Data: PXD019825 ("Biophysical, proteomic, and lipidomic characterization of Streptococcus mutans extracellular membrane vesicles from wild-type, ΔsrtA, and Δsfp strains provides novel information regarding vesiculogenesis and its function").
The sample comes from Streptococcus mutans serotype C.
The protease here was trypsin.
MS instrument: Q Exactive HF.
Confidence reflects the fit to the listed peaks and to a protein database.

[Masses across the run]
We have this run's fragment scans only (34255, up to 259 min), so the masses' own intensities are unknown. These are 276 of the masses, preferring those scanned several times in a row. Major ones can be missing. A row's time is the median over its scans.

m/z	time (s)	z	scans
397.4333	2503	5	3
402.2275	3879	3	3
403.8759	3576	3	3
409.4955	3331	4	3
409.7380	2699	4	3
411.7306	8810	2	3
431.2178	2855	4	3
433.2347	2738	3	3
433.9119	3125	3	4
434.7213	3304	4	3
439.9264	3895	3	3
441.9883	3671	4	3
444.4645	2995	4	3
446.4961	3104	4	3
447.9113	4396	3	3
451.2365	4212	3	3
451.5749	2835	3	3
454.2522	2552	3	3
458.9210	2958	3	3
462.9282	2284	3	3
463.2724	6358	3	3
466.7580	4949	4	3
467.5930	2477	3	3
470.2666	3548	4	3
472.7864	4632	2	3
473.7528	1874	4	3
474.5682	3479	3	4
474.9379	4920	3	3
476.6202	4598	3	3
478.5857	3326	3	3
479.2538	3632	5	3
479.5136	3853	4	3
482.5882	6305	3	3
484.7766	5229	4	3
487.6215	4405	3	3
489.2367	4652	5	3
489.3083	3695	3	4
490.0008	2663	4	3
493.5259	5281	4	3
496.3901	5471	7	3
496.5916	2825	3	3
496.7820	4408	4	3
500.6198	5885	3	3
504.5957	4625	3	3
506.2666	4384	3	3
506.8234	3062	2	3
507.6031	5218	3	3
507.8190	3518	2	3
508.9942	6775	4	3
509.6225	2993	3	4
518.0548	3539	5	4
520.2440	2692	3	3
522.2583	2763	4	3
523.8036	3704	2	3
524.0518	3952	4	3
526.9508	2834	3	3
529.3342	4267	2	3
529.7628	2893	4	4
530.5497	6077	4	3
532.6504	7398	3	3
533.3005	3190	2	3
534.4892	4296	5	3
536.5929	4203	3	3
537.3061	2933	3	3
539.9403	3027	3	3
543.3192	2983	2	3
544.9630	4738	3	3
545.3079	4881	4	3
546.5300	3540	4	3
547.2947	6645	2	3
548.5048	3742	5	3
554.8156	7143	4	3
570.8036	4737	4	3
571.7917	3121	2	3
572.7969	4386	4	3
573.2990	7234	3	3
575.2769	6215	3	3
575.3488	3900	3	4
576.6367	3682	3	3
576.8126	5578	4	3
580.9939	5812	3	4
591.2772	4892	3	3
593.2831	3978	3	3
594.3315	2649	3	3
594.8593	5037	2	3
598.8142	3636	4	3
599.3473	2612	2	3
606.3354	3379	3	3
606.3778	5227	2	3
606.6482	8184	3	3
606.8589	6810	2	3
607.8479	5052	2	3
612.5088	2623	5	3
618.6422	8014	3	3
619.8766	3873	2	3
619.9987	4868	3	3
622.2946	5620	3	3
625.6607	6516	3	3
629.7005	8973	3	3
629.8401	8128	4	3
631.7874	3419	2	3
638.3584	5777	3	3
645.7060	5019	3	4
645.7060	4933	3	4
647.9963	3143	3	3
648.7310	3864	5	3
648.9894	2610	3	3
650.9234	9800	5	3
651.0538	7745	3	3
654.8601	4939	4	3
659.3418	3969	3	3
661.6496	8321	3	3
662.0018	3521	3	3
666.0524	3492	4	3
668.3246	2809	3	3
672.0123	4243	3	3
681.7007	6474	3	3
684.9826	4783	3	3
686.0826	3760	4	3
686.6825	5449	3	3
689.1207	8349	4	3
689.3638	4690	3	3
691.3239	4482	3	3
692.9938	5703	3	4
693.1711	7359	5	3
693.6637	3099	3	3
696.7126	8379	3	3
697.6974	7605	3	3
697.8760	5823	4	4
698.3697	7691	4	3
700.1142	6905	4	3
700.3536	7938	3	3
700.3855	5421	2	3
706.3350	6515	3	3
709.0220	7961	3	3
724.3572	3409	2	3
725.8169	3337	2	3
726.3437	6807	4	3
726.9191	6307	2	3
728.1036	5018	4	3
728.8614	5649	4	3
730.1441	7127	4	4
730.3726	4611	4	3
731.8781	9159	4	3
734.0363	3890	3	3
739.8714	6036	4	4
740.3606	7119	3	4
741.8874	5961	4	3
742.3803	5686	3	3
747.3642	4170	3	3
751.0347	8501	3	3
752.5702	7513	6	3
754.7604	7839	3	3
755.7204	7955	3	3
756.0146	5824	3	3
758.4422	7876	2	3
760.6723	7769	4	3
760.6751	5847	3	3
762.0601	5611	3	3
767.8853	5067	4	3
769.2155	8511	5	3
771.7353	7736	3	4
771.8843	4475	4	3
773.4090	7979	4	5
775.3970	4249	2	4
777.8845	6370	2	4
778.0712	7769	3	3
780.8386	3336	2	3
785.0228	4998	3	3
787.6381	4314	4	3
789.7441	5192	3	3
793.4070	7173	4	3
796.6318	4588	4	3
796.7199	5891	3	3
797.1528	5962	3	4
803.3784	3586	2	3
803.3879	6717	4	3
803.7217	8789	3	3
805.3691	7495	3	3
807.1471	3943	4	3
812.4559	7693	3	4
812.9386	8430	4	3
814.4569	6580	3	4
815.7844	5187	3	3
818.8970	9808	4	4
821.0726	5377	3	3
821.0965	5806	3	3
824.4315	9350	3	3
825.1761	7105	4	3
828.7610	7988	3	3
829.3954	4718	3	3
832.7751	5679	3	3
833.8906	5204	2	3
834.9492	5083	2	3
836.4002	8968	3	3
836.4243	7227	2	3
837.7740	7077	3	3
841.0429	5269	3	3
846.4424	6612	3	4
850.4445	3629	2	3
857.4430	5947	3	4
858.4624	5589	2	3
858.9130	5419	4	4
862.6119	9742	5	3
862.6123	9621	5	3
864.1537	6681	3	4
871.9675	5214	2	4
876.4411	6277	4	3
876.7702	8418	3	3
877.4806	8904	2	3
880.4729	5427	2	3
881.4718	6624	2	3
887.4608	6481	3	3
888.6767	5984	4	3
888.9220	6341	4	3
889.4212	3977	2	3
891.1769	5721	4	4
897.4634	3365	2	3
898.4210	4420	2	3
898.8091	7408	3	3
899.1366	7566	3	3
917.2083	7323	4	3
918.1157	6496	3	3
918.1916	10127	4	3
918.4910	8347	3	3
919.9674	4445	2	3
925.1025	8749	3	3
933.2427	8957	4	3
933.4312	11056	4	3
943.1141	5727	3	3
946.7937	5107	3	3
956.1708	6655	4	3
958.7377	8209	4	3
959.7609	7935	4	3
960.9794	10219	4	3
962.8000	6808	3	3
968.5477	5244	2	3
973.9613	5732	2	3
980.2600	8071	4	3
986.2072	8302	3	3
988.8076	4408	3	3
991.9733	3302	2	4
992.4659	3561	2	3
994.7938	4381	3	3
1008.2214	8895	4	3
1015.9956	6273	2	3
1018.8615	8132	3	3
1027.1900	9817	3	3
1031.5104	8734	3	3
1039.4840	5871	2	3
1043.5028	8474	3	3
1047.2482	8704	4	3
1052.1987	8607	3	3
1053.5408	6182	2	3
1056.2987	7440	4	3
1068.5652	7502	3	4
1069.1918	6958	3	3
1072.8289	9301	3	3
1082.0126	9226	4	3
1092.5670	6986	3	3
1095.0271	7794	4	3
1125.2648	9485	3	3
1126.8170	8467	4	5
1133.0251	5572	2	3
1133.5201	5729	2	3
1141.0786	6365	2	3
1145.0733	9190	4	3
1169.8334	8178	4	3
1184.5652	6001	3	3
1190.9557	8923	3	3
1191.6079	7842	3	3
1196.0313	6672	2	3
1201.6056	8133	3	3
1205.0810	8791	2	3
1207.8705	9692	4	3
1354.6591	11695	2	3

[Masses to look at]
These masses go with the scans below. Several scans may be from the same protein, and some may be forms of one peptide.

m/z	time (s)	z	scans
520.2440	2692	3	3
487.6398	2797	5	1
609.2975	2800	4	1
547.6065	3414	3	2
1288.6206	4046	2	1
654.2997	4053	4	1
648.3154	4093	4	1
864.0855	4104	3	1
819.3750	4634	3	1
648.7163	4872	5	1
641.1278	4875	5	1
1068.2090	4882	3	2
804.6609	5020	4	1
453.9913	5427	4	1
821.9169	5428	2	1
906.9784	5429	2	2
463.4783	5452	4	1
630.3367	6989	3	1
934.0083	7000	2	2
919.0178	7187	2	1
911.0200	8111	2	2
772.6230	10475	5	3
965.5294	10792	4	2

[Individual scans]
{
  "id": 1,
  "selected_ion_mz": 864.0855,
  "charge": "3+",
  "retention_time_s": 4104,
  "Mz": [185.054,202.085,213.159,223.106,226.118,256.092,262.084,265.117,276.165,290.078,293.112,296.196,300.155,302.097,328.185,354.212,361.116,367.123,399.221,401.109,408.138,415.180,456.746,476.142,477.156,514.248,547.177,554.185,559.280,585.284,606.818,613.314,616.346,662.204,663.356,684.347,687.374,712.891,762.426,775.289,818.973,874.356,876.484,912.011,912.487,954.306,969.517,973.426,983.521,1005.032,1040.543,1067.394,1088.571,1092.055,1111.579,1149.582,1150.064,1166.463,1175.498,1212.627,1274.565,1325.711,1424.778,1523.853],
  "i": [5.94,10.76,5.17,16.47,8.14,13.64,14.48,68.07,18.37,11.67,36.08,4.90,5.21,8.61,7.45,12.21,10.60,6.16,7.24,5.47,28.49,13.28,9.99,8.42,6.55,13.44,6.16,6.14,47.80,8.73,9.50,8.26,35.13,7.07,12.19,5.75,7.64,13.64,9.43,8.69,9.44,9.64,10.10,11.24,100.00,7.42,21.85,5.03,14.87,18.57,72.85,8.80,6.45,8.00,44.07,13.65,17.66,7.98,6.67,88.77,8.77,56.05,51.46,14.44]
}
Best match: YEDC[Propionamide]ADADLVVITAGAPQKPGETR
ID confidence: fairly confident, 90%
Protein: L-lactate dehydrogenase (ldh, P26283)
Identified fragments: 276.165 -> y2, 559.280 -> y5, 687.374 -> y6, 912.487 -> y8, 456.746 -> y8^2+, 983.521 -> y9, 1040.543 -> y10, 1111.579 -> y11, 1212.627 -> y12, 606.818 -> y12^2+, 1325.711 -> y13, 663.356 -> y13^2+, 1424.778 -> y14, 712.891 -> y14^2+, 1523.853 -> y15, 762.426 -> y15^2+, 818.973 -> y16^2+, 876.484 -> y17^2+, 969.517 -> y19^2+, 1005.032 -> y20^2+, 1092.055 -> y21^2+, 293.112 -> b2, 408.138 -> b3, 954.306 -> b8, 1067.394 -> b9, 1166.463 -> b10, 223.106 -> y4-NH3^2+, 265.117 -> a2, 213.159 -> int(LV), 226.118 -> int(PQ), 262.084 -> int(DC[Propionamide]-CO), 290.078 -> int(DC[Propionamide]), 300.155 -> int(ADL), 302.097 -> int(DAD), 328.185 -> int(DLV), 354.212 -> int(PQK), 361.116 -> int(DC[Propionamide]A), 399.221 -> int(ADLV), 415.180 -> int(DADL), 476.142 -> int(DC[Propionamide]AD)

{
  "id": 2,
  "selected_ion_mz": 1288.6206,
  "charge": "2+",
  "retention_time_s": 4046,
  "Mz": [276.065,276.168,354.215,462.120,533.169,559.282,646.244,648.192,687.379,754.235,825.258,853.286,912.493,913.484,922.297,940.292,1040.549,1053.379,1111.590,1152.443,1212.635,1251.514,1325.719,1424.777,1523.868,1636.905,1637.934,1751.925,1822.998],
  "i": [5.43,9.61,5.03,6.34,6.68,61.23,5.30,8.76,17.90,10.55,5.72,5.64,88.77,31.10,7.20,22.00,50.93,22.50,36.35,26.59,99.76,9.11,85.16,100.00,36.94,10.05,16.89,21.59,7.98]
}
Relative to scan 1, the neutral mass is about 14.01 Da lighter. Shared peaks include scan 1's y6, y8, y10, y11, y12, y13, y14 and y15. Moved by the same mass: scan 1's b8 to 940.292, b9 to 1053.379, b10 to 1152.443.
Best match: YEDC[Carbamidomethyl]ADADLVVITAGAPQKPGETR
ID confidence: confident, 99%
Protein: L-lactate dehydrogenase (ldh, P26283)
Identified fragments: 276.168 -> y2, 559.282 -> y5, 687.379 -> y6, 912.493 -> y8, 1040.549 -> y10, 1111.590 -> y11, 1212.635 -> y12, 1325.719 -> y13, 1424.777 -> y14, 1523.868 -> y15, 1822.998 -> y18, 754.235 -> b6, 825.258 -> b7, 940.292 -> b8, 1053.379 -> b9, 1152.443 -> b10, 1251.514 -> b11, 922.297 -> b8-H2O, 276.065 -> int(DC[Carbamidomethyl]), 354.215 -> int(PQK)

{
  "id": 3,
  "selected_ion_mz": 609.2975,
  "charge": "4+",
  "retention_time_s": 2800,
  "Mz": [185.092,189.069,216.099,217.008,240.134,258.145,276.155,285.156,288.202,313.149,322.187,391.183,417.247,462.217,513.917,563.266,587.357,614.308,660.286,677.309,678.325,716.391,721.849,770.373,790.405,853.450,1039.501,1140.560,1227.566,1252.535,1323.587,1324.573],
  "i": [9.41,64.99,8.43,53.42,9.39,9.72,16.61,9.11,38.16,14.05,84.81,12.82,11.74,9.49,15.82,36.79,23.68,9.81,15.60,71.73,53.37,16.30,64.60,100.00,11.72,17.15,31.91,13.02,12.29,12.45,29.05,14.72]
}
Best match: IAHPDDVKSHYYFAINTADEK
ID confidence: fairly confident, 90%
Protein: Homoserine dehydrogenase (SMU_965, Q8DUG5)
Identified fragments: 276.155 -> y2, 391.183 -> y3, 462.217 -> y4, 563.266 -> y5, 677.309 -> y6, 322.187 -> b3, 258.145 -> y2-H2O, 660.286 -> y6-NH3
Likely co-fragmented peptide: GMVPSGASTGEHEAVELR/3 at m/z 609.63, with 189.069 -> b2, 288.202 -> y2, 417.247 -> y3, 716.391 -> y6, 853.450 -> y7, 1140.560 -> y10

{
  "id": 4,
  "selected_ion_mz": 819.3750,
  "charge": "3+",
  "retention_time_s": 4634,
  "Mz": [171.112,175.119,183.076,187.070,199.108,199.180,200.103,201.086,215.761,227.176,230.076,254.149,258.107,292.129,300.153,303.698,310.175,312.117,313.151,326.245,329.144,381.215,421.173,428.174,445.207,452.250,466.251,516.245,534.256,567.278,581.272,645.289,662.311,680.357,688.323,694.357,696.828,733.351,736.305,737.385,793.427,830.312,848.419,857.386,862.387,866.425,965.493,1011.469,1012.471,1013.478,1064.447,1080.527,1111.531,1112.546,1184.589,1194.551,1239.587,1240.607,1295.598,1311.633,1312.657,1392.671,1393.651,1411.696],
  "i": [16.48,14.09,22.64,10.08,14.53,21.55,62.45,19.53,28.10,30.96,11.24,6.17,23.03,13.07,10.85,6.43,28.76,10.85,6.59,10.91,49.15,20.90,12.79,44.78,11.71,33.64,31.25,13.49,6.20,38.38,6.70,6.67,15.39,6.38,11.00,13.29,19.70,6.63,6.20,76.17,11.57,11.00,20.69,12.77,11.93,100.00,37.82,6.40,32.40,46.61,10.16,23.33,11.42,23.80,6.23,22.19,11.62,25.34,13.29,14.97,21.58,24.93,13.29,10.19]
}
Best match: AQELGYAESDPTNDVEGIDAAYK
ID confidence: confident, 99%
Protein: Homoserine dehydrogenase (SMU_965, Q8DUG5)
Identified fragments: 310.175 -> y2, 381.215 -> y3, 452.250 -> y4, 567.278 -> y5, 680.357 -> y6, 737.385 -> y7, 866.425 -> y8, 965.493 -> y9, 1080.527 -> y10, 1194.551 -> y11, 1295.598 -> y12, 1392.671 -> y13, 696.828 -> y13^2+, 200.103 -> b2, 329.144 -> b3, 662.311 -> b6, 733.351 -> b7, 862.387 -> b8, 1064.447 -> b10, 848.419 -> y8-H2O, 688.323 -> y13-NH3^2+, 183.076 -> b2-NH3, 312.117 -> b3-NH3, 645.289 -> b6-NH3, 171.112 -> int(LG), 187.070 -> int(EG), 199.108 -> int(PT), 201.086 -> int(AE), 230.076 -> int(ND), 258.107 -> int(QE), 292.129 -> int(GYA), 300.153 -> int(ELG), 313.151 -> int(PTN), 421.173 -> int(GYAE), 428.174 -> int(DPTN)

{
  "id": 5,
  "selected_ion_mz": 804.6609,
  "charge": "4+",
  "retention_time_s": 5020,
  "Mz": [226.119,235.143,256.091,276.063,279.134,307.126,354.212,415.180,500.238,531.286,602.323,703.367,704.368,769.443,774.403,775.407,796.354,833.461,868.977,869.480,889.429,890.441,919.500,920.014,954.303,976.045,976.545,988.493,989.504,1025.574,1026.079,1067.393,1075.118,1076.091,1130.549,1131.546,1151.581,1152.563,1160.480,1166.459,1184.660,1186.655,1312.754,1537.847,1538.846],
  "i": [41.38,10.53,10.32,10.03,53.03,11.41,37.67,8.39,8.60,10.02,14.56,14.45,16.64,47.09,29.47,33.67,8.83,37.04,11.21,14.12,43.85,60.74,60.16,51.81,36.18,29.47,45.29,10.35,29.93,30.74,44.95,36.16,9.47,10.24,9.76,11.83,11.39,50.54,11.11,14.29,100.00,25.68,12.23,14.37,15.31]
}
Best match: YE[Methyl]DC[Carbamidomethyl]ADADLVVITAGAPQKPGETRLDLVGK
ID confidence: doubtful, 25%
Protein: L-lactate dehydrogenase (ldh, P26283), if the peptide is right
Identified fragments: 1184.660 -> y11, 1312.754 -> y12, 1537.847 -> y14, 769.443 -> y14^2+, 833.461 -> y16^2+, 868.977 -> y17^2+, 919.500 -> y18^2+, 976.045 -> y19^2+, 1025.574 -> y20^2+, 1075.118 -> y21^2+, 307.126 -> b2, 954.303 -> b8, 1067.393 -> b9, 1166.459 -> b10, 279.134 -> a2, 226.119 -> int(PQ), 276.063 -> int(DC[Carbamidomethyl]), 354.212 -> int(PQK), 415.180 -> int(DADL), 869.480 -> y17^2+ isotope, 976.545 -> y19^2+ isotope, 1026.079 -> y20^2+ isotope, 1538.846 -> y14 isotope

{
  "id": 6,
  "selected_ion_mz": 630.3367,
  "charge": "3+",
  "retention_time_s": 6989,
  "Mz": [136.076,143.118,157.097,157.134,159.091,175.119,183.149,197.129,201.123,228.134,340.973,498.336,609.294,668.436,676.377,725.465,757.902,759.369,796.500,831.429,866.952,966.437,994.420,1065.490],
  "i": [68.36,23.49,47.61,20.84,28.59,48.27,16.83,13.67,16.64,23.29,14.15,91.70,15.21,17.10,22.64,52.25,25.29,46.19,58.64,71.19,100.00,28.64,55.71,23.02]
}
Best match: GVAFYYEAAVAGGIPILR plus a sodium ion in place of a proton (+21.982 Da), site not determined
ID confidence: fairly confident, 90%
Protein: Homoserine dehydrogenase (SMU_965, Q8DUG5)
Identified fragments: 175.119 -> y1, 498.336 -> y4, 668.436 -> y6, 725.465 -> y7, 796.500 -> y8, 676.377 -> y13^2+, 757.902 -> y14^2+, 831.429 -> y15^2+, 866.952 -> y16^2+, 157.097 -> b2, 228.134 -> b3, 994.420 -> b9, 966.437 -> a9, 136.076 -> imm. Y

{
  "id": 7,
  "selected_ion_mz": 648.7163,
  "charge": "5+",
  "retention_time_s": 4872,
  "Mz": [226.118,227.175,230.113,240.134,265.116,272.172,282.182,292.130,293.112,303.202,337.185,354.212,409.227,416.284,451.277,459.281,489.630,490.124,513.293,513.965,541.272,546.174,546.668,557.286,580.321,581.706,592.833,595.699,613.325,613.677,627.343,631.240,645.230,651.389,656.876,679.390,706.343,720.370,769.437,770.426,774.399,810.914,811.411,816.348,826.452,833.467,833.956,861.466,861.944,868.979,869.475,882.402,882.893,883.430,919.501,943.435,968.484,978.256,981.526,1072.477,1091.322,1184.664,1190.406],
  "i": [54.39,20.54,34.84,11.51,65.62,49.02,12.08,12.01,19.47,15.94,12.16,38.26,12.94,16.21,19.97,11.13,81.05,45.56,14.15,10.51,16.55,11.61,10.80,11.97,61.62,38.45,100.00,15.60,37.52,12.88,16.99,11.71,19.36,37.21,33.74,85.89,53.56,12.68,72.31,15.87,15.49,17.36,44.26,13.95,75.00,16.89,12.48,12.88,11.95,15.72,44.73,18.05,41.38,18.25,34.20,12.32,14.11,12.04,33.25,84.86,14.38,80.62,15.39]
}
Best match: YEDC[Carbamidomethyl]ADADLVVITAGAPQKPGETRLDLVGK with a calcium ion in place of two protons (+37.947 Da) (unlocalised)
ID confidence: tentative, 40%
Protein: L-lactate dehydrogenase (ldh, P26283), if the peptide is right
Identified fragments: 303.202 -> y3, 416.284 -> y4, 451.277 -> y8^2+, 1184.664 -> y11, 592.833 -> y11^2+, 656.876 -> y12^2+, 769.437 -> y14^2+, 513.293 -> y14^3+, 833.467 -> y16^2+, 868.979 -> y17^2+, 919.501 -> y18^2+, 293.112 -> b2, 978.256 -> b8, 1091.322 -> b9, 1190.406 -> b10, 265.116 -> a2, 226.118 -> int(GAP), 230.113 -> int(TAG), 354.212 -> int(PQK), 541.272 -> int(PGETR)

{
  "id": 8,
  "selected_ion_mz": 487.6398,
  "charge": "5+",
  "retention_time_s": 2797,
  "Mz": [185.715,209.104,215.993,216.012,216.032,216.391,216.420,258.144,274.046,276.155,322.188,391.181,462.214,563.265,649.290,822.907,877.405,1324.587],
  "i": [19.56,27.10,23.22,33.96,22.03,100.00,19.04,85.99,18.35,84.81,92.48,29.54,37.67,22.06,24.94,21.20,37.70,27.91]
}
The same neutral mass as scan 3, in a different charge state and at about the same time. Recurring here: that scan's b3, y2, y3, y4 and y5.
Best match: IAHPDDVKSHYYFAINTADEK
ID confidence: fairly confident, 90%
Protein: Homoserine dehydrogenase (SMU_965, Q8DUG5)
Identified fragments: 276.155 -> y2, 391.181 -> y3, 462.214 -> y4, 563.265 -> y5, 322.188 -> b3, 649.290 -> b6, 822.907 -> b14^2+, 258.144 -> y2-H2O, 209.104 -> int(AH)

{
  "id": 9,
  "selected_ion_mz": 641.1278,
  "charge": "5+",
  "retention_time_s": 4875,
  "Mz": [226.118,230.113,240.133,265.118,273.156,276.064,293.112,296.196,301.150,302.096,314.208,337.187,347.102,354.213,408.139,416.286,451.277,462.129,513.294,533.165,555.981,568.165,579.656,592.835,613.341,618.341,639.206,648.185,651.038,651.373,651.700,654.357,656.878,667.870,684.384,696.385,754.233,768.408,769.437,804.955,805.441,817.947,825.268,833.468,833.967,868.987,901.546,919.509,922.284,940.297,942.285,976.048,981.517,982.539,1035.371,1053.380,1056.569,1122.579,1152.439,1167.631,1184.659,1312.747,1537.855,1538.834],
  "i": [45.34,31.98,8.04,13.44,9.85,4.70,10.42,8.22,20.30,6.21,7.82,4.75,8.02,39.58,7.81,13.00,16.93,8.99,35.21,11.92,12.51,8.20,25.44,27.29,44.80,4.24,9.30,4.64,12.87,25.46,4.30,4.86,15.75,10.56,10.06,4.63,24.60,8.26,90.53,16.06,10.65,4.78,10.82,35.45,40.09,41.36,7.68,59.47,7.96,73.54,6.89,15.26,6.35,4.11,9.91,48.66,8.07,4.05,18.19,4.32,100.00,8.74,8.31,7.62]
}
Relative to scan 2, the neutral mass is about 625.38 Da heavier. The peaks in common include that scan's b6, b7, b8, b9 and b10. Shifted by that mass: scan 2's y2 to 901.546 (y8 here), y5 to 1184.659 (y11 here), y6 to 1312.747 (y12 here), y8 to 1537.855 (y14 here).
Best match: YEDC[Carbamidomethyl]ADADLVVITAGAPQKPGETRLDLVGK
ID confidence: confident, 99%
Protein: L-lactate dehydrogenase (ldh, P26283)
Identified fragments: 416.286 -> y4, 901.546 -> y8, 451.277 -> y8^2+, 1184.659 -> y11, 592.835 -> y11^2+, 1312.747 -> y12, 656.878 -> y12^2+, 1537.855 -> y14, 769.437 -> y14^2+, 513.294 -> y14^3+, 804.955 -> y15^2+, 833.468 -> y16^2+, 555.981 -> y16^3+, 868.987 -> y17^2+, 579.656 -> y17^3+, 919.509 -> y18^2+, 613.341 -> y18^3+, 976.048 -> y19^2+, 651.038 -> y19^3+, 293.112 -> b2, 408.139 -> b3, 568.165 -> b4, 639.206 -> b5, 754.233 -> b6, 825.268 -> b7, 940.297 -> b8, 1053.380 -> b9, 1152.439 -> b10, 1167.631 -> y11-NH3, 922.284 -> b8-H2O, 1035.371 -> b9-H2O, 265.118 -> a2, 226.118 -> int(PQ), 230.113 -> int(TAG), 276.064 -> int(DC[Carbamidomethyl]), 296.196 -> int(VIT-H2O), 301.150 -> int(TAGA), 302.096 -> int(DAD), 314.208 -> int(VIT), 347.102 -> int(DC[Carbamidomethyl]A), 354.213 -> int(PQK), 462.129 -> int(DC[Carbamidomethyl]AD), 654.357 -> int(PGETRL), 651.373 -> y19^3+ isotope, 833.967 -> y16^2+ isotope

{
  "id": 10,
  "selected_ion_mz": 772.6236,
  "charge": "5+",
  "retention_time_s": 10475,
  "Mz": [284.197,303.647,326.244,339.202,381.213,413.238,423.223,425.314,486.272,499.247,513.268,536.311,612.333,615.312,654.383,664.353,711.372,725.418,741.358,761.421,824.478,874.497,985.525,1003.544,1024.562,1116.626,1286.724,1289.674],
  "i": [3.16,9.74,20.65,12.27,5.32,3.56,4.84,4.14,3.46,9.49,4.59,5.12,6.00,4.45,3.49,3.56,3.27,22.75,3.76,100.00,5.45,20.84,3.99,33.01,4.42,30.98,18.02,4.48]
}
Best match: VILVGDGAVGSSYAFALVNQGIAQELGIIEIPQLFEK
ID confidence: fairly confident, 90%
Protein: L-lactate dehydrogenase (ldh, P26283)
Identified fragments: 423.223 -> y3, 536.311 -> y4, 761.421 -> y6, 381.213 -> y6^2+, 874.497 -> y7, 1003.544 -> y8, 1116.626 -> y9, 1286.724 -> y11, 326.244 -> b3, 425.314 -> b4, 654.383 -> b7, 725.418 -> b8, 824.478 -> b9, 1289.674 -> b14, 985.525 -> y8-H2O, 284.197 -> int(ALV), 339.202 -> int(IPQ), 413.238 -> int(ELGI), 486.272 -> int(PQLF), 615.312 -> int(PQLFE)

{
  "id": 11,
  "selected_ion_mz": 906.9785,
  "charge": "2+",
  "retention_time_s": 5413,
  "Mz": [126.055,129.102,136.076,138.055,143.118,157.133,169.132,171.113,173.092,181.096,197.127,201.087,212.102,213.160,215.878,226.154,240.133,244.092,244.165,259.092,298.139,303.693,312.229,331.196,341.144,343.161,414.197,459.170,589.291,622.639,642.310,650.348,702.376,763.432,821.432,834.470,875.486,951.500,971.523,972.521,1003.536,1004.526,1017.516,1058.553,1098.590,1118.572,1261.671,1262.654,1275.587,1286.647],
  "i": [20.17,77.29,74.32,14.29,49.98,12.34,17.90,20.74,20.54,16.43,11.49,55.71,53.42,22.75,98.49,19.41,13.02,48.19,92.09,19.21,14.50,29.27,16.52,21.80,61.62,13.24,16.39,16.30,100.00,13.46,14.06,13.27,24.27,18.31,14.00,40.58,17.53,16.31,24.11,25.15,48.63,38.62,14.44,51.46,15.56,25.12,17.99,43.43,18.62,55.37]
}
Best match: AVGDALDLSHALAFTSPK
ID confidence: confident, 99%
Protein: L-lactate dehydrogenase (ldh, P26283)
Identified fragments: 244.165 -> y2, 331.196 -> y3, 650.348 -> y6, 763.432 -> y7, 834.470 -> y8, 971.523 -> y9, 1058.553 -> y10, 171.113 -> b2, 343.161 -> b4, 414.197 -> b5, 642.310 -> b7, 129.102 -> y1-H2O, 226.154 -> y2-H2O, 143.118 -> a2, 244.092 -> int(GDA), 972.521 -> y9 isotope

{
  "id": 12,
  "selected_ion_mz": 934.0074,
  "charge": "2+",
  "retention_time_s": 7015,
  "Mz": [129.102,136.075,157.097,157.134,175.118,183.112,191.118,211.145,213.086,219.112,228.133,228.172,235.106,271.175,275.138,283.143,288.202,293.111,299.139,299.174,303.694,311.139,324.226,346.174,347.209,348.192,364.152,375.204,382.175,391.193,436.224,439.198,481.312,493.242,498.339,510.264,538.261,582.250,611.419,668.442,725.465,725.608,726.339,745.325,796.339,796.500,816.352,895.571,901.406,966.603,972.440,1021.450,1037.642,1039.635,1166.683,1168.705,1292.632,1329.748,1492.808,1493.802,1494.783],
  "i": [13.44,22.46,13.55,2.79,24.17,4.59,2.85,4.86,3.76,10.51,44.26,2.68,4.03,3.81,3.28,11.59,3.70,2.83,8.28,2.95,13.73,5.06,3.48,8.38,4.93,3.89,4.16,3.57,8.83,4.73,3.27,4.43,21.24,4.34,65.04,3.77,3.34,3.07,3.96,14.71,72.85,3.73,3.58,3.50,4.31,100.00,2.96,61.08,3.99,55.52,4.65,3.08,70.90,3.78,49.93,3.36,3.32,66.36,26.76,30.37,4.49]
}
Relative to scan 6, this peptide measures about 21.99 Da lighter. Shared peaks include scan 6's b2, b3, y1, y4, y6, y7 and y8. Moved by the same mass: scan 6's b9 to 972.440.
Best match: GVAFYYEAAVAGGIPILR
ID confidence: confident, 99%
Protein: Homoserine dehydrogenase (SMU_965, Q8DUG5)
Identified fragments: 175.118 -> y1, 288.202 -> y2, 498.339 -> y4, 611.419 -> y5, 668.442 -> y6, 725.465 -> y7, 796.500 -> y8, 895.571 -> y9, 966.603 -> y10, 1037.642 -> y11, 1166.683 -> y12, 1329.748 -> y13, 1492.808 -> y14, 157.097 -> b2, 228.133 -> b3, 375.204 -> b4, 538.261 -> b5, 901.406 -> b8, 972.440 -> b9, 271.175 -> y2-NH3, 481.312 -> y4-NH3, 129.102 -> a2, 347.209 -> a4, 191.118 -> int(AF-CO), 211.145 -> int(IP), 219.112 -> int(AF), 283.143 -> int(FY-CO), 293.111 -> int(YE), 311.139 -> int(FY), 324.226 -> int(IPI), 364.152 -> int(YEA), 382.175 -> int(AFY), 136.075 -> imm. Y, 1493.802 -> y14 isotope

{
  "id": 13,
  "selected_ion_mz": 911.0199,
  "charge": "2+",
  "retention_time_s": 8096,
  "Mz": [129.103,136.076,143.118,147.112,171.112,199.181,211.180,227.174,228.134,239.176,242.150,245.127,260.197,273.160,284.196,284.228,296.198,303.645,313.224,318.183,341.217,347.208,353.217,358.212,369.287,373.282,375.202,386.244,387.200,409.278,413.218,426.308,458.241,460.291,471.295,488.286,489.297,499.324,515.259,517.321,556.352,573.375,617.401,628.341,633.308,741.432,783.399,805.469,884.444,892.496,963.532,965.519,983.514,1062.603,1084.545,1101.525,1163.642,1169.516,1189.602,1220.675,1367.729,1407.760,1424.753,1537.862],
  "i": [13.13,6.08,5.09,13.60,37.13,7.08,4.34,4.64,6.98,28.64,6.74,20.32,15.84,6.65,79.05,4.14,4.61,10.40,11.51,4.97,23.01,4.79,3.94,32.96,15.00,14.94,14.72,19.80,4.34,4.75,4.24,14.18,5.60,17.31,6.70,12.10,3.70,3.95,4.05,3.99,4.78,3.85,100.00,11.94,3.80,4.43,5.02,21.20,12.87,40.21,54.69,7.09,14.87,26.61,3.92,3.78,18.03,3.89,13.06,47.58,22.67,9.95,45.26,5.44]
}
Best match: IGLLGFGTVASGMPFLLK
ID confidence: confident, 99%
Protein: Homoserine dehydrogenase (SMU_965, Q8DUG5)
Identified fragments: 147.112 -> y1, 260.197 -> y2, 373.282 -> y3, 617.401 -> y5, 805.469 -> y7, 892.496 -> y8, 963.532 -> y9, 1062.603 -> y10, 1163.642 -> y11, 1220.675 -> y12, 1367.729 -> y13, 1424.753 -> y14, 1537.862 -> y15, 171.112 -> b2, 284.196 -> b3, 129.103 -> y1-H2O, 741.432 -> b8-H2O, 143.118 -> a2, 199.181 -> int(LL-CO), 227.174 -> int(LL), 245.127 -> int(PF), 318.183 -> int(LGF), 341.217 -> int(GLLG), 358.212 -> int(PFL), 375.202 -> int(LGFG), 471.295 -> int(PFLL)

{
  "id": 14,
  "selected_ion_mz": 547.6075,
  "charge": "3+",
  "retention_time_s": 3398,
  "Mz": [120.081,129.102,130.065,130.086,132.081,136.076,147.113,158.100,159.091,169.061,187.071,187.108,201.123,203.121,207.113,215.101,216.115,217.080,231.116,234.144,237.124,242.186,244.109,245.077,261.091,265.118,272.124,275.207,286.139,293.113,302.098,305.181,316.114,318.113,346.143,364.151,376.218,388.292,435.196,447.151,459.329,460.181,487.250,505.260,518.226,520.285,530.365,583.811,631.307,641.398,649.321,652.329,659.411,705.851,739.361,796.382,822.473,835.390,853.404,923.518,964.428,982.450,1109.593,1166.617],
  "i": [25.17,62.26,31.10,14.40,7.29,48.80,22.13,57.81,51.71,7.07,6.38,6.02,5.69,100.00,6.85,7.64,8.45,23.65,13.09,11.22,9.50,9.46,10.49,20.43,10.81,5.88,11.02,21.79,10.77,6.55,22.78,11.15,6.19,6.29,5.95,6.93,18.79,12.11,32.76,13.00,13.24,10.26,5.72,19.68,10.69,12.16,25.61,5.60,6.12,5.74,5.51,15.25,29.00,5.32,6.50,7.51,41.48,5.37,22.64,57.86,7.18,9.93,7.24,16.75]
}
Best match: MVDEGWTYEAALKK
ID confidence: fairly confident, 90%
Protein: Homoserine dehydrogenase (SMU_965, Q8DUG5)
Identified fragments: 147.113 -> y1, 275.207 -> y2, 388.292 -> y3, 459.329 -> y4, 530.365 -> y5, 659.411 -> y6, 822.473 -> y7, 923.518 -> y8, 1109.593 -> y9, 1166.617 -> y10, 583.811 -> y10^2+, 705.851 -> y12^2+, 231.116 -> b2, 346.143 -> b3, 129.102 -> y1-H2O, 130.086 -> y1-NH3, 641.398 -> y6-H2O, 203.121 -> a2, 169.061 -> int(EG-H2O), 187.071 -> int(EG), 187.108 -> int(VD-CO), 215.101 -> int(VD), 216.115 -> int(GW-CO), 217.080 -> int(DE-CO), 237.124 -> int(TY-CO), 242.186 -> int(LK), 244.109 -> int(GW), 245.077 -> int(DE), 265.118 -> int(TY), 272.124 -> int(EAA), 293.113 -> int(YE), 302.098 -> int(DEG), 364.151 -> int(YEA), 136.076 -> imm. Y, 159.091 -> imm. W
Likely co-fragmented peptide: MEGEVLEGGSFEAASK/3 at m/z 547.59, with 234.144 -> y2, 261.091 -> b2, 305.181 -> y3, 318.113 -> b3, 376.218 -> y4, 447.151 -> b4, 505.260 -> y5, 652.329 -> y6, 739.361 -> y7, 796.382 -> y8, 853.404 -> y9, 982.450 -> y10

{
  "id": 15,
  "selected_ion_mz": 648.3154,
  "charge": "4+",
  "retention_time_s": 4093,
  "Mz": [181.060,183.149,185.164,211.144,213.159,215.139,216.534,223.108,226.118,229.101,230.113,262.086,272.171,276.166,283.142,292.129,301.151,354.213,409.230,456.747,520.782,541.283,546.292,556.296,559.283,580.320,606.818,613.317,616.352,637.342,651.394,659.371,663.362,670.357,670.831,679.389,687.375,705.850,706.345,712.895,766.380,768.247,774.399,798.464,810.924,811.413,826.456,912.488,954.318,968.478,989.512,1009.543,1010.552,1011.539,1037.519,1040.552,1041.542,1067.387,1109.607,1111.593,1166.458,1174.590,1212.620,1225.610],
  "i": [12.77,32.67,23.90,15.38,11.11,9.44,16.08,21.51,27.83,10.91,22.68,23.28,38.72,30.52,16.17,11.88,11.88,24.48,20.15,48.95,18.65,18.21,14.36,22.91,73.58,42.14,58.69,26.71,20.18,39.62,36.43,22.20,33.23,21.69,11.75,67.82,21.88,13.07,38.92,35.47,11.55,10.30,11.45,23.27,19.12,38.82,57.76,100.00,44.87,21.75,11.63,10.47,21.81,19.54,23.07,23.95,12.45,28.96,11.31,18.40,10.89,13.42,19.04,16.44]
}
Best match: no peptide assigned

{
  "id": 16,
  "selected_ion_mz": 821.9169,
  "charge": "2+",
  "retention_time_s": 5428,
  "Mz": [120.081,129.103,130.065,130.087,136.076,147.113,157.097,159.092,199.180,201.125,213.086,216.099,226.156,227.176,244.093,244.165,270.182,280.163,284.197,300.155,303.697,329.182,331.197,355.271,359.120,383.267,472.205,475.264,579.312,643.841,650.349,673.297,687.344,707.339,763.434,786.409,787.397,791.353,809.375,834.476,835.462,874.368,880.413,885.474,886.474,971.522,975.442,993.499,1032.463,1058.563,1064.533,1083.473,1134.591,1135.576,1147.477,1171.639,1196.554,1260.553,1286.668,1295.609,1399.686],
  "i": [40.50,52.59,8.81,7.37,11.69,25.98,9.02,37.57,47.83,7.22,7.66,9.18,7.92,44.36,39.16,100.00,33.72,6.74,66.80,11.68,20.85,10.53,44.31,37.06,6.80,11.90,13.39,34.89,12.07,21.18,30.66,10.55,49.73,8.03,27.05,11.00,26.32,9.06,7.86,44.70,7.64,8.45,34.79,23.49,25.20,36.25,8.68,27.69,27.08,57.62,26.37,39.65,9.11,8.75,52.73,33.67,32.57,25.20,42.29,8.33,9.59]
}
Relative to scan 11, this peptide measures about 170.12 Da lighter. Shared peaks include scan 11's y2, y3, y6, y7, y8, y9 and y10.
Best match: GDALDLSHALAFTSPK
ID confidence: fairly confident, 90%
Protein: L-lactate dehydrogenase (ldh, P26283)
Identified fragments: 147.113 -> y1, 244.165 -> y2, 331.197 -> y3, 579.312 -> y5, 650.349 -> y6, 763.434 -> y7, 834.476 -> y8, 971.522 -> y9, 1058.563 -> y10, 1171.639 -> y11, 1286.668 -> y12, 643.841 -> y12^2+, 244.093 -> b3, 472.205 -> b5, 809.375 -> b8, 880.413 -> b9, 993.499 -> b10, 1064.533 -> b11, 1399.686 -> b14, 129.103 -> y1-H2O, 130.087 -> y1-NH3, 226.156 -> y2-H2O, 216.099 -> a3, 201.125 -> int(LS), 300.155 -> int(DAL), 120.081 -> imm. F

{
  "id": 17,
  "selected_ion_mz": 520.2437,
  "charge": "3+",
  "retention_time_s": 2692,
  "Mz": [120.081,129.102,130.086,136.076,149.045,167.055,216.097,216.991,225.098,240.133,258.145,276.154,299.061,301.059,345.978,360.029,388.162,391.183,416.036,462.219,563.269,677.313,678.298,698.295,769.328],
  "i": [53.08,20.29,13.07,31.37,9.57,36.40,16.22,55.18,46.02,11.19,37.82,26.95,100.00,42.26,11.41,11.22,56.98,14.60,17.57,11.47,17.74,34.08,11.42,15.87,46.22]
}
Compared with scan 3, the neutral mass is about 875.45 Da lighter. Recurring here: that scan's y2, y3, y4, y5 and y6.
Best match: SHYYFAINTADEK
ID confidence: confident, 99%
Protein: Homoserine dehydrogenase (SMU_965, Q8DUG5)
Identified fragments: 276.154 -> y2, 391.183 -> y3, 462.219 -> y4, 563.269 -> y5, 677.313 -> y6, 225.098 -> b2, 388.162 -> b3, 698.295 -> b5, 769.328 -> b6, 129.102 -> y1-H2O, 130.086 -> y1-NH3, 258.145 -> y2-H2O, 216.097 -> int(NT), 120.081 -> imm. F, 136.076 -> imm. Y

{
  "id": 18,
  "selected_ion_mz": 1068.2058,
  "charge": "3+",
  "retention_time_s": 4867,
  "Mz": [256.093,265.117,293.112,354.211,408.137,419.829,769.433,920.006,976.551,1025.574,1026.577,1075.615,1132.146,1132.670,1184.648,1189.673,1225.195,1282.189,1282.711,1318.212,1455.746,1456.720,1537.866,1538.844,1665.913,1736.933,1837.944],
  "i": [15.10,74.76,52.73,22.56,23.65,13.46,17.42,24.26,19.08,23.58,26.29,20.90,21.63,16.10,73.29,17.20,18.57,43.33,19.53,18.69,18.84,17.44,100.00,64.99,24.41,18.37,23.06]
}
Best match: no confident match

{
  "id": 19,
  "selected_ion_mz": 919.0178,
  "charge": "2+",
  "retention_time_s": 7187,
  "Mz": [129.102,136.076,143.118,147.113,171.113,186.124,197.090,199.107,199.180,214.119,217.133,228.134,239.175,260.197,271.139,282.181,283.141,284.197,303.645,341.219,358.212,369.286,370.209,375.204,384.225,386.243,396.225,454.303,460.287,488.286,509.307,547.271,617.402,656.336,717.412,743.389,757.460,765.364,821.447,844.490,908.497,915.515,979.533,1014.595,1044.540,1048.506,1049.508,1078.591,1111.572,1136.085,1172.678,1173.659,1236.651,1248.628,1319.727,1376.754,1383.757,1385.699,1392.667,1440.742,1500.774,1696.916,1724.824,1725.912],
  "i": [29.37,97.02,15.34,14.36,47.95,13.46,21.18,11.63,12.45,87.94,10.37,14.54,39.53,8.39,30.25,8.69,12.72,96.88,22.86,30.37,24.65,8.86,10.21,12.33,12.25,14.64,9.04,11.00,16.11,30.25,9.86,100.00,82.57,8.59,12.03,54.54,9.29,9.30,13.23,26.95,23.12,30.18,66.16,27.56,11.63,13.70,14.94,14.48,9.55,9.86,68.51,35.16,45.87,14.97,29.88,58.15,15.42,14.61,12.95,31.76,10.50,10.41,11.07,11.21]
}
Relative to scan 13, this peptide measures about 16.00 Da heavier. Shared peaks include that scan's b2, b3, y1, y2 and y5. Moved by the same mass: that scan's y7 to 821.447, y8 to 908.497, y9 to 979.533, y10 to 1078.591, y12 to 1236.651.
Best match: IGLLGFGTVASGM[Oxidation]PFLLK
ID confidence: confident, 99%
Protein: Homoserine dehydrogenase (SMU_965, Q8DUG5)
Identified fragments: 147.113 -> y1, 260.197 -> y2, 617.402 -> y5, 821.447 -> y7, 908.497 -> y8, 979.533 -> y9, 1078.591 -> y10, 1236.651 -> y12, 1383.757 -> y13, 1440.742 -> y14, 171.113 -> b2, 284.197 -> b3, 454.303 -> b5, 129.102 -> y1-H2O, 757.460 -> y7-CH4SO, 844.490 -> y8-CH4SO, 1014.595 -> y10-CH4SO, 1319.727 -> y13-CH4SO, 1376.754 -> y14-CH4SO, 143.118 -> a2, 341.219 -> int(GLLG), 358.212 -> int(PFL), 375.204 -> int(LGFG)

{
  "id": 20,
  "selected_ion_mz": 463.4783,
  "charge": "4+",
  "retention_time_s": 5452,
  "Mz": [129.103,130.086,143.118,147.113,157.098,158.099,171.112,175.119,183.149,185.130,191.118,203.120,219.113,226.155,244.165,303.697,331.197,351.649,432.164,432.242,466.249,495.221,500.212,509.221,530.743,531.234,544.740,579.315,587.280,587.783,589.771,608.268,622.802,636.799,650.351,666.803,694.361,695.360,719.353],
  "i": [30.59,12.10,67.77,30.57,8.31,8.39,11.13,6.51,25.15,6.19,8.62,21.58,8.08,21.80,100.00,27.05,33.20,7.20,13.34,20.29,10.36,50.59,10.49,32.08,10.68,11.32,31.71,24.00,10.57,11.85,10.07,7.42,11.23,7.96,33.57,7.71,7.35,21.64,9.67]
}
Compared with scan 11, this peptide measures about 37.94 Da heavier. Shared peaks include scan 11's b2, y2, y3 and y6.
Best match: AVGDALDLSHALAFTSPK + a calcium ion in place of two protons (+37.947 Da) (site open)
ID confidence: fairly confident, 90%
Protein: L-lactate dehydrogenase (ldh, P26283)
Identified fragments: 147.113 -> y1, 244.165 -> y2, 331.197 -> y3, 432.242 -> y4, 579.315 -> y5, 650.351 -> y6, 719.353 -> y13^2+, 171.112 -> b2, 509.221 -> b10^2+, 544.740 -> b11^2+, 636.799 -> b13^2+, 129.103 -> y1-H2O, 130.086 -> y1-NH3, 226.155 -> y2-H2O, 157.098 -> y3-H2O^2+, 500.212 -> b10-H2O^2+, 143.118 -> a2, 185.130 -> int(AL), 191.118 -> int(AF-CO), 219.113 -> int(AF)

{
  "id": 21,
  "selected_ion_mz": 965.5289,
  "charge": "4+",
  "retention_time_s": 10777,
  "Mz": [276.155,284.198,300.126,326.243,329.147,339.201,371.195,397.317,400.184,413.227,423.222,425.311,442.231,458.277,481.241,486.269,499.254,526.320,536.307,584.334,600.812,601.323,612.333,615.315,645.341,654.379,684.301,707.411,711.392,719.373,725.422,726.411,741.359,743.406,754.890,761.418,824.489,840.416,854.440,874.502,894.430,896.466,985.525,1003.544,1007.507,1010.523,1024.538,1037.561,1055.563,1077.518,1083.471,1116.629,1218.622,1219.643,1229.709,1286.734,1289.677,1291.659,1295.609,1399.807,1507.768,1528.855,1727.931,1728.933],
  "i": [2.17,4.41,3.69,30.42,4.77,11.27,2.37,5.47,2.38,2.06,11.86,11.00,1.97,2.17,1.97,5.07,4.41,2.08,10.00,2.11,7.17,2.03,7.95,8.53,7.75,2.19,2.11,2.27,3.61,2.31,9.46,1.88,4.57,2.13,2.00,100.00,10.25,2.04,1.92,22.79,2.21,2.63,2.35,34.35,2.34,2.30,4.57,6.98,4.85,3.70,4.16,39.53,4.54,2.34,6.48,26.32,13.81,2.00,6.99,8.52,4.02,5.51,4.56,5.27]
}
Same neutral mass as scan 10, at another charge, but 5 min later. The peaks in common include that scan's b14, y3, y4, y6, y7, y8, y9 and y11.
Best match: VILVGDGAVGSSYAFALVNQGIAQELGIIEIPQLFEK
ID confidence: confident, 99%
Protein: L-lactate dehydrogenase (ldh, P26283)
Identified fragments: 276.155 -> y2, 423.222 -> y3, 536.307 -> y4, 761.418 -> y6, 874.502 -> y7, 1003.544 -> y8, 1116.629 -> y9, 1229.709 -> y10, 1286.734 -> y11, 1399.807 -> y12, 1528.855 -> y13, 1727.931 -> y15, 326.243 -> b3, 425.311 -> b4, 654.379 -> b7, 725.422 -> b8, 824.489 -> b9, 1055.563 -> b12, 1218.622 -> b13, 1289.677 -> b14, 1507.768 -> b16, 743.406 -> y6-H2O, 985.525 -> y8-H2O, 707.411 -> b8-H2O, 1037.561 -> b12-H2O, 397.317 -> a4, 284.198 -> int(ALV), 329.147 -> int(AQE), 339.201 -> int(IPQ), 371.195 -> int(QEL), 442.231 -> int(IAQE), 486.269 -> int(PQLF), 615.315 -> int(PQLFE), 1728.933 -> y15 isotope

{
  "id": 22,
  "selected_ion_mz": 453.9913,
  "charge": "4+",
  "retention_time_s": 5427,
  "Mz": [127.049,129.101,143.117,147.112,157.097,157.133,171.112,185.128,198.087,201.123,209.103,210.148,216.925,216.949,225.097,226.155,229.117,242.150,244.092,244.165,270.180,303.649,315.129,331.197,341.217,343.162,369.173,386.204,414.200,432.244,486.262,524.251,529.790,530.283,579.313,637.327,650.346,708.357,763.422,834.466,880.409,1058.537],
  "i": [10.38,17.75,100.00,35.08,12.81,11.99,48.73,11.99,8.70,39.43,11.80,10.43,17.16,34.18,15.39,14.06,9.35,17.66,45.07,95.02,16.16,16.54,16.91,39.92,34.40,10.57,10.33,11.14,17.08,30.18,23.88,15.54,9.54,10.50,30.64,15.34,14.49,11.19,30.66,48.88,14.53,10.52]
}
The same neutral mass as scan 11, at another charge and at about the same time. The peaks in common include that scan's b2, b4, b5, y2, y3, y6, y7 and y8.
Best match: AVGDALDLSHALAFTSPK
ID confidence: confident, 99%
Protein: L-lactate dehydrogenase (ldh, P26283)
Identified fragments: 147.112 -> y1, 244.165 -> y2, 331.197 -> y3, 432.244 -> y4, 579.313 -> y5, 650.346 -> y6, 763.422 -> y7, 834.466 -> y8, 486.262 -> y9^2+, 529.790 -> y10^2+, 171.112 -> b2, 343.162 -> b4, 414.200 -> b5, 129.101 -> y1-H2O, 226.155 -> y2-H2O, 157.097 -> y3-H2O^2+, 143.117 -> a2, 386.204 -> a5, 157.133 -> int(AL-CO), 185.128 -> int(AL), 201.123 -> int(LS), 209.103 -> int(HA), 225.097 -> int(SH), 229.117 -> int(LD), 244.092 -> int(GDA)

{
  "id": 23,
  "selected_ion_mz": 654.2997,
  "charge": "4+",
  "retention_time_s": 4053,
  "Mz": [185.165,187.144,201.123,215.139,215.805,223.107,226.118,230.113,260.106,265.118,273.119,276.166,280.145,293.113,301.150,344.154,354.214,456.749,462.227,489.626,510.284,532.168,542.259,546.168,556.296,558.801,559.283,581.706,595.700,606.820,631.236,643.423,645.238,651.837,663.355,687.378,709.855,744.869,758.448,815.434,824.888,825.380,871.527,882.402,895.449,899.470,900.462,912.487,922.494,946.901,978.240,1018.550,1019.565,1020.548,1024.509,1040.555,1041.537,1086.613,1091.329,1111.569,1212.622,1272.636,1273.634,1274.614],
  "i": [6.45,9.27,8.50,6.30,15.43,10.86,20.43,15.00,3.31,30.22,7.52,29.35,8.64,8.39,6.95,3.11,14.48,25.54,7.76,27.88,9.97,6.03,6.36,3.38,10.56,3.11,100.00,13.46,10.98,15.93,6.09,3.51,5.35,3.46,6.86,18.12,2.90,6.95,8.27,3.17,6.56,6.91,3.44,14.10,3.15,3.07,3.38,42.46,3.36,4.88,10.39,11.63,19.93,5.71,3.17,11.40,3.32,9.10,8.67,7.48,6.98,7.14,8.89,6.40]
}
Against scan 2, this peptide measures about 37.94 Da heavier. The peaks in common include scan 2's y2, y5, y6, y8, y10 and y12. Moved by the same mass: that scan's b8 to 978.240, b9 to 1091.329.
Best match: YEDC[Carbamidomethyl]ADADLVVITAGAPQKPGETR with a calcium ion in place of two protons (+37.947 Da); the site is not settled
ID confidence: fairly confident, 90%
Protein: L-lactate dehydrogenase (ldh, P26283)
Identified fragments: 276.166 -> y2, 462.227 -> y4, 559.283 -> y5, 280.145 -> y5^2+, 687.378 -> y6, 815.434 -> y7, 912.487 -> y8, 456.749 -> y8^2+, 1040.555 -> y10, 556.296 -> y11^2+, 1212.622 -> y12, 606.820 -> y12^2+, 663.355 -> y13^2+, 895.449 -> y17^2+, 293.113 -> b2, 978.240 -> b8, 1091.329 -> b9, 223.107 -> y4-NH3^2+, 542.259 -> y5-NH3, 265.118 -> a2, 187.144 -> int(IT-CO), 215.139 -> int(IT), 226.118 -> int(PQ), 230.113 -> int(TAG), 301.150 -> int(TAGA), 354.214 -> int(PQK)

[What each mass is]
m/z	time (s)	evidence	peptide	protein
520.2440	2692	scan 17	SHYYFAINTADEK	Homoserine dehydrogenase (Q8DUG5)
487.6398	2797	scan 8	IAHPDDVKSHYYFAINTADEK	Homoserine dehydrogenase (Q8DUG5)
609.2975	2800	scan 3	IAHPDDVKSHYYFAINTADEK	Homoserine dehydrogenase (Q8DUG5)
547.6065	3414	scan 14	MVDEGWTYEAALKK	Homoserine dehydrogenase (Q8DUG5)
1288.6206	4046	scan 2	YEDC[Carbamidomethyl]ADADLVVITAGAPQKPGETR	ldh
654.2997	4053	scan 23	YEDC[Carbamidomethyl]ADADLVVITAGAPQKPGETR with a calcium ion in place of two protons (+37.947 Da) (unlocalised)	ldh
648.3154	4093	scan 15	unknown	-
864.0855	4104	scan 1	YEDC[Propionamide]ADADLVVITAGAPQKPGETR	ldh
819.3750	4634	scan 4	AQELGYAESDPTNDVEGIDAAYK	Homoserine dehydrogenase (Q8DUG5)
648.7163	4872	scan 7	YEDC[Carbamidomethyl]ADADLVVITAGAPQKPGETRLDLVGK, carrying a calcium ion in place of two protons (+37.947 Da) at an undetermined site (only a guess)	ldh, if the peptide is right
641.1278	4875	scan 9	YEDC[Carbamidomethyl]ADADLVVITAGAPQKPGETRLDLVGK	ldh
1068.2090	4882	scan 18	unknown	-
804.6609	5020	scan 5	YE[Methyl]DC[Carbamidomethyl]ADADLVVITAGAPQKPGETRLDLVGK (only a guess)	ldh, if the peptide is right
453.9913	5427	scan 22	AVGDALDLSHALAFTSPK	ldh
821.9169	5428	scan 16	GDALDLSHALAFTSPK	ldh
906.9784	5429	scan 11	AVGDALDLSHALAFTSPK	ldh
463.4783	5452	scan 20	AVGDALDLSHALAFTSPK + a calcium ion in place of two protons (+37.947 Da) (site open)	ldh
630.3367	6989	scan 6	GVAFYYEAAVAGGIPILR plus a sodium ion in place of a proton (+21.982 Da), site not determined	Homoserine dehydrogenase (Q8DUG5)
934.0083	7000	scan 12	GVAFYYEAAVAGGIPILR	Homoserine dehydrogenase (Q8DUG5)
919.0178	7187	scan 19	IGLLGFGTVASGM[Oxidation]PFLLK	Homoserine dehydrogenase (Q8DUG5)
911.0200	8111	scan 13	IGLLGFGTVASGMPFLLK	Homoserine dehydrogenase (Q8DUG5)
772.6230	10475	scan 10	VILVGDGAVGSSYAFALVNQGIAQELGIIEIPQLFEK	ldh
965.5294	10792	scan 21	VILVGDGAVGSSYAFALVNQGIAQELGIIEIPQLFEK	ldh

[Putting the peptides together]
- Scans 1, 2, 9, 10, 11, 16, 20, 21, 22 and 23: 5 peptides of L-lactate dehydrogenase (ldh, P26283). These scans cover residues 10-64 and 71-100 of its 328 residues. Scans 5 and 7 may belong here too.
- Scans 3, 4, 6, 8, 12, 13, 14, 17 and 19: 6 peptides of Homoserine dehydrogenase (SMU_965, Q8DUG5). These scans cover residues 5-22, 124-141, 170-206 and 340-360 of its 428 residues.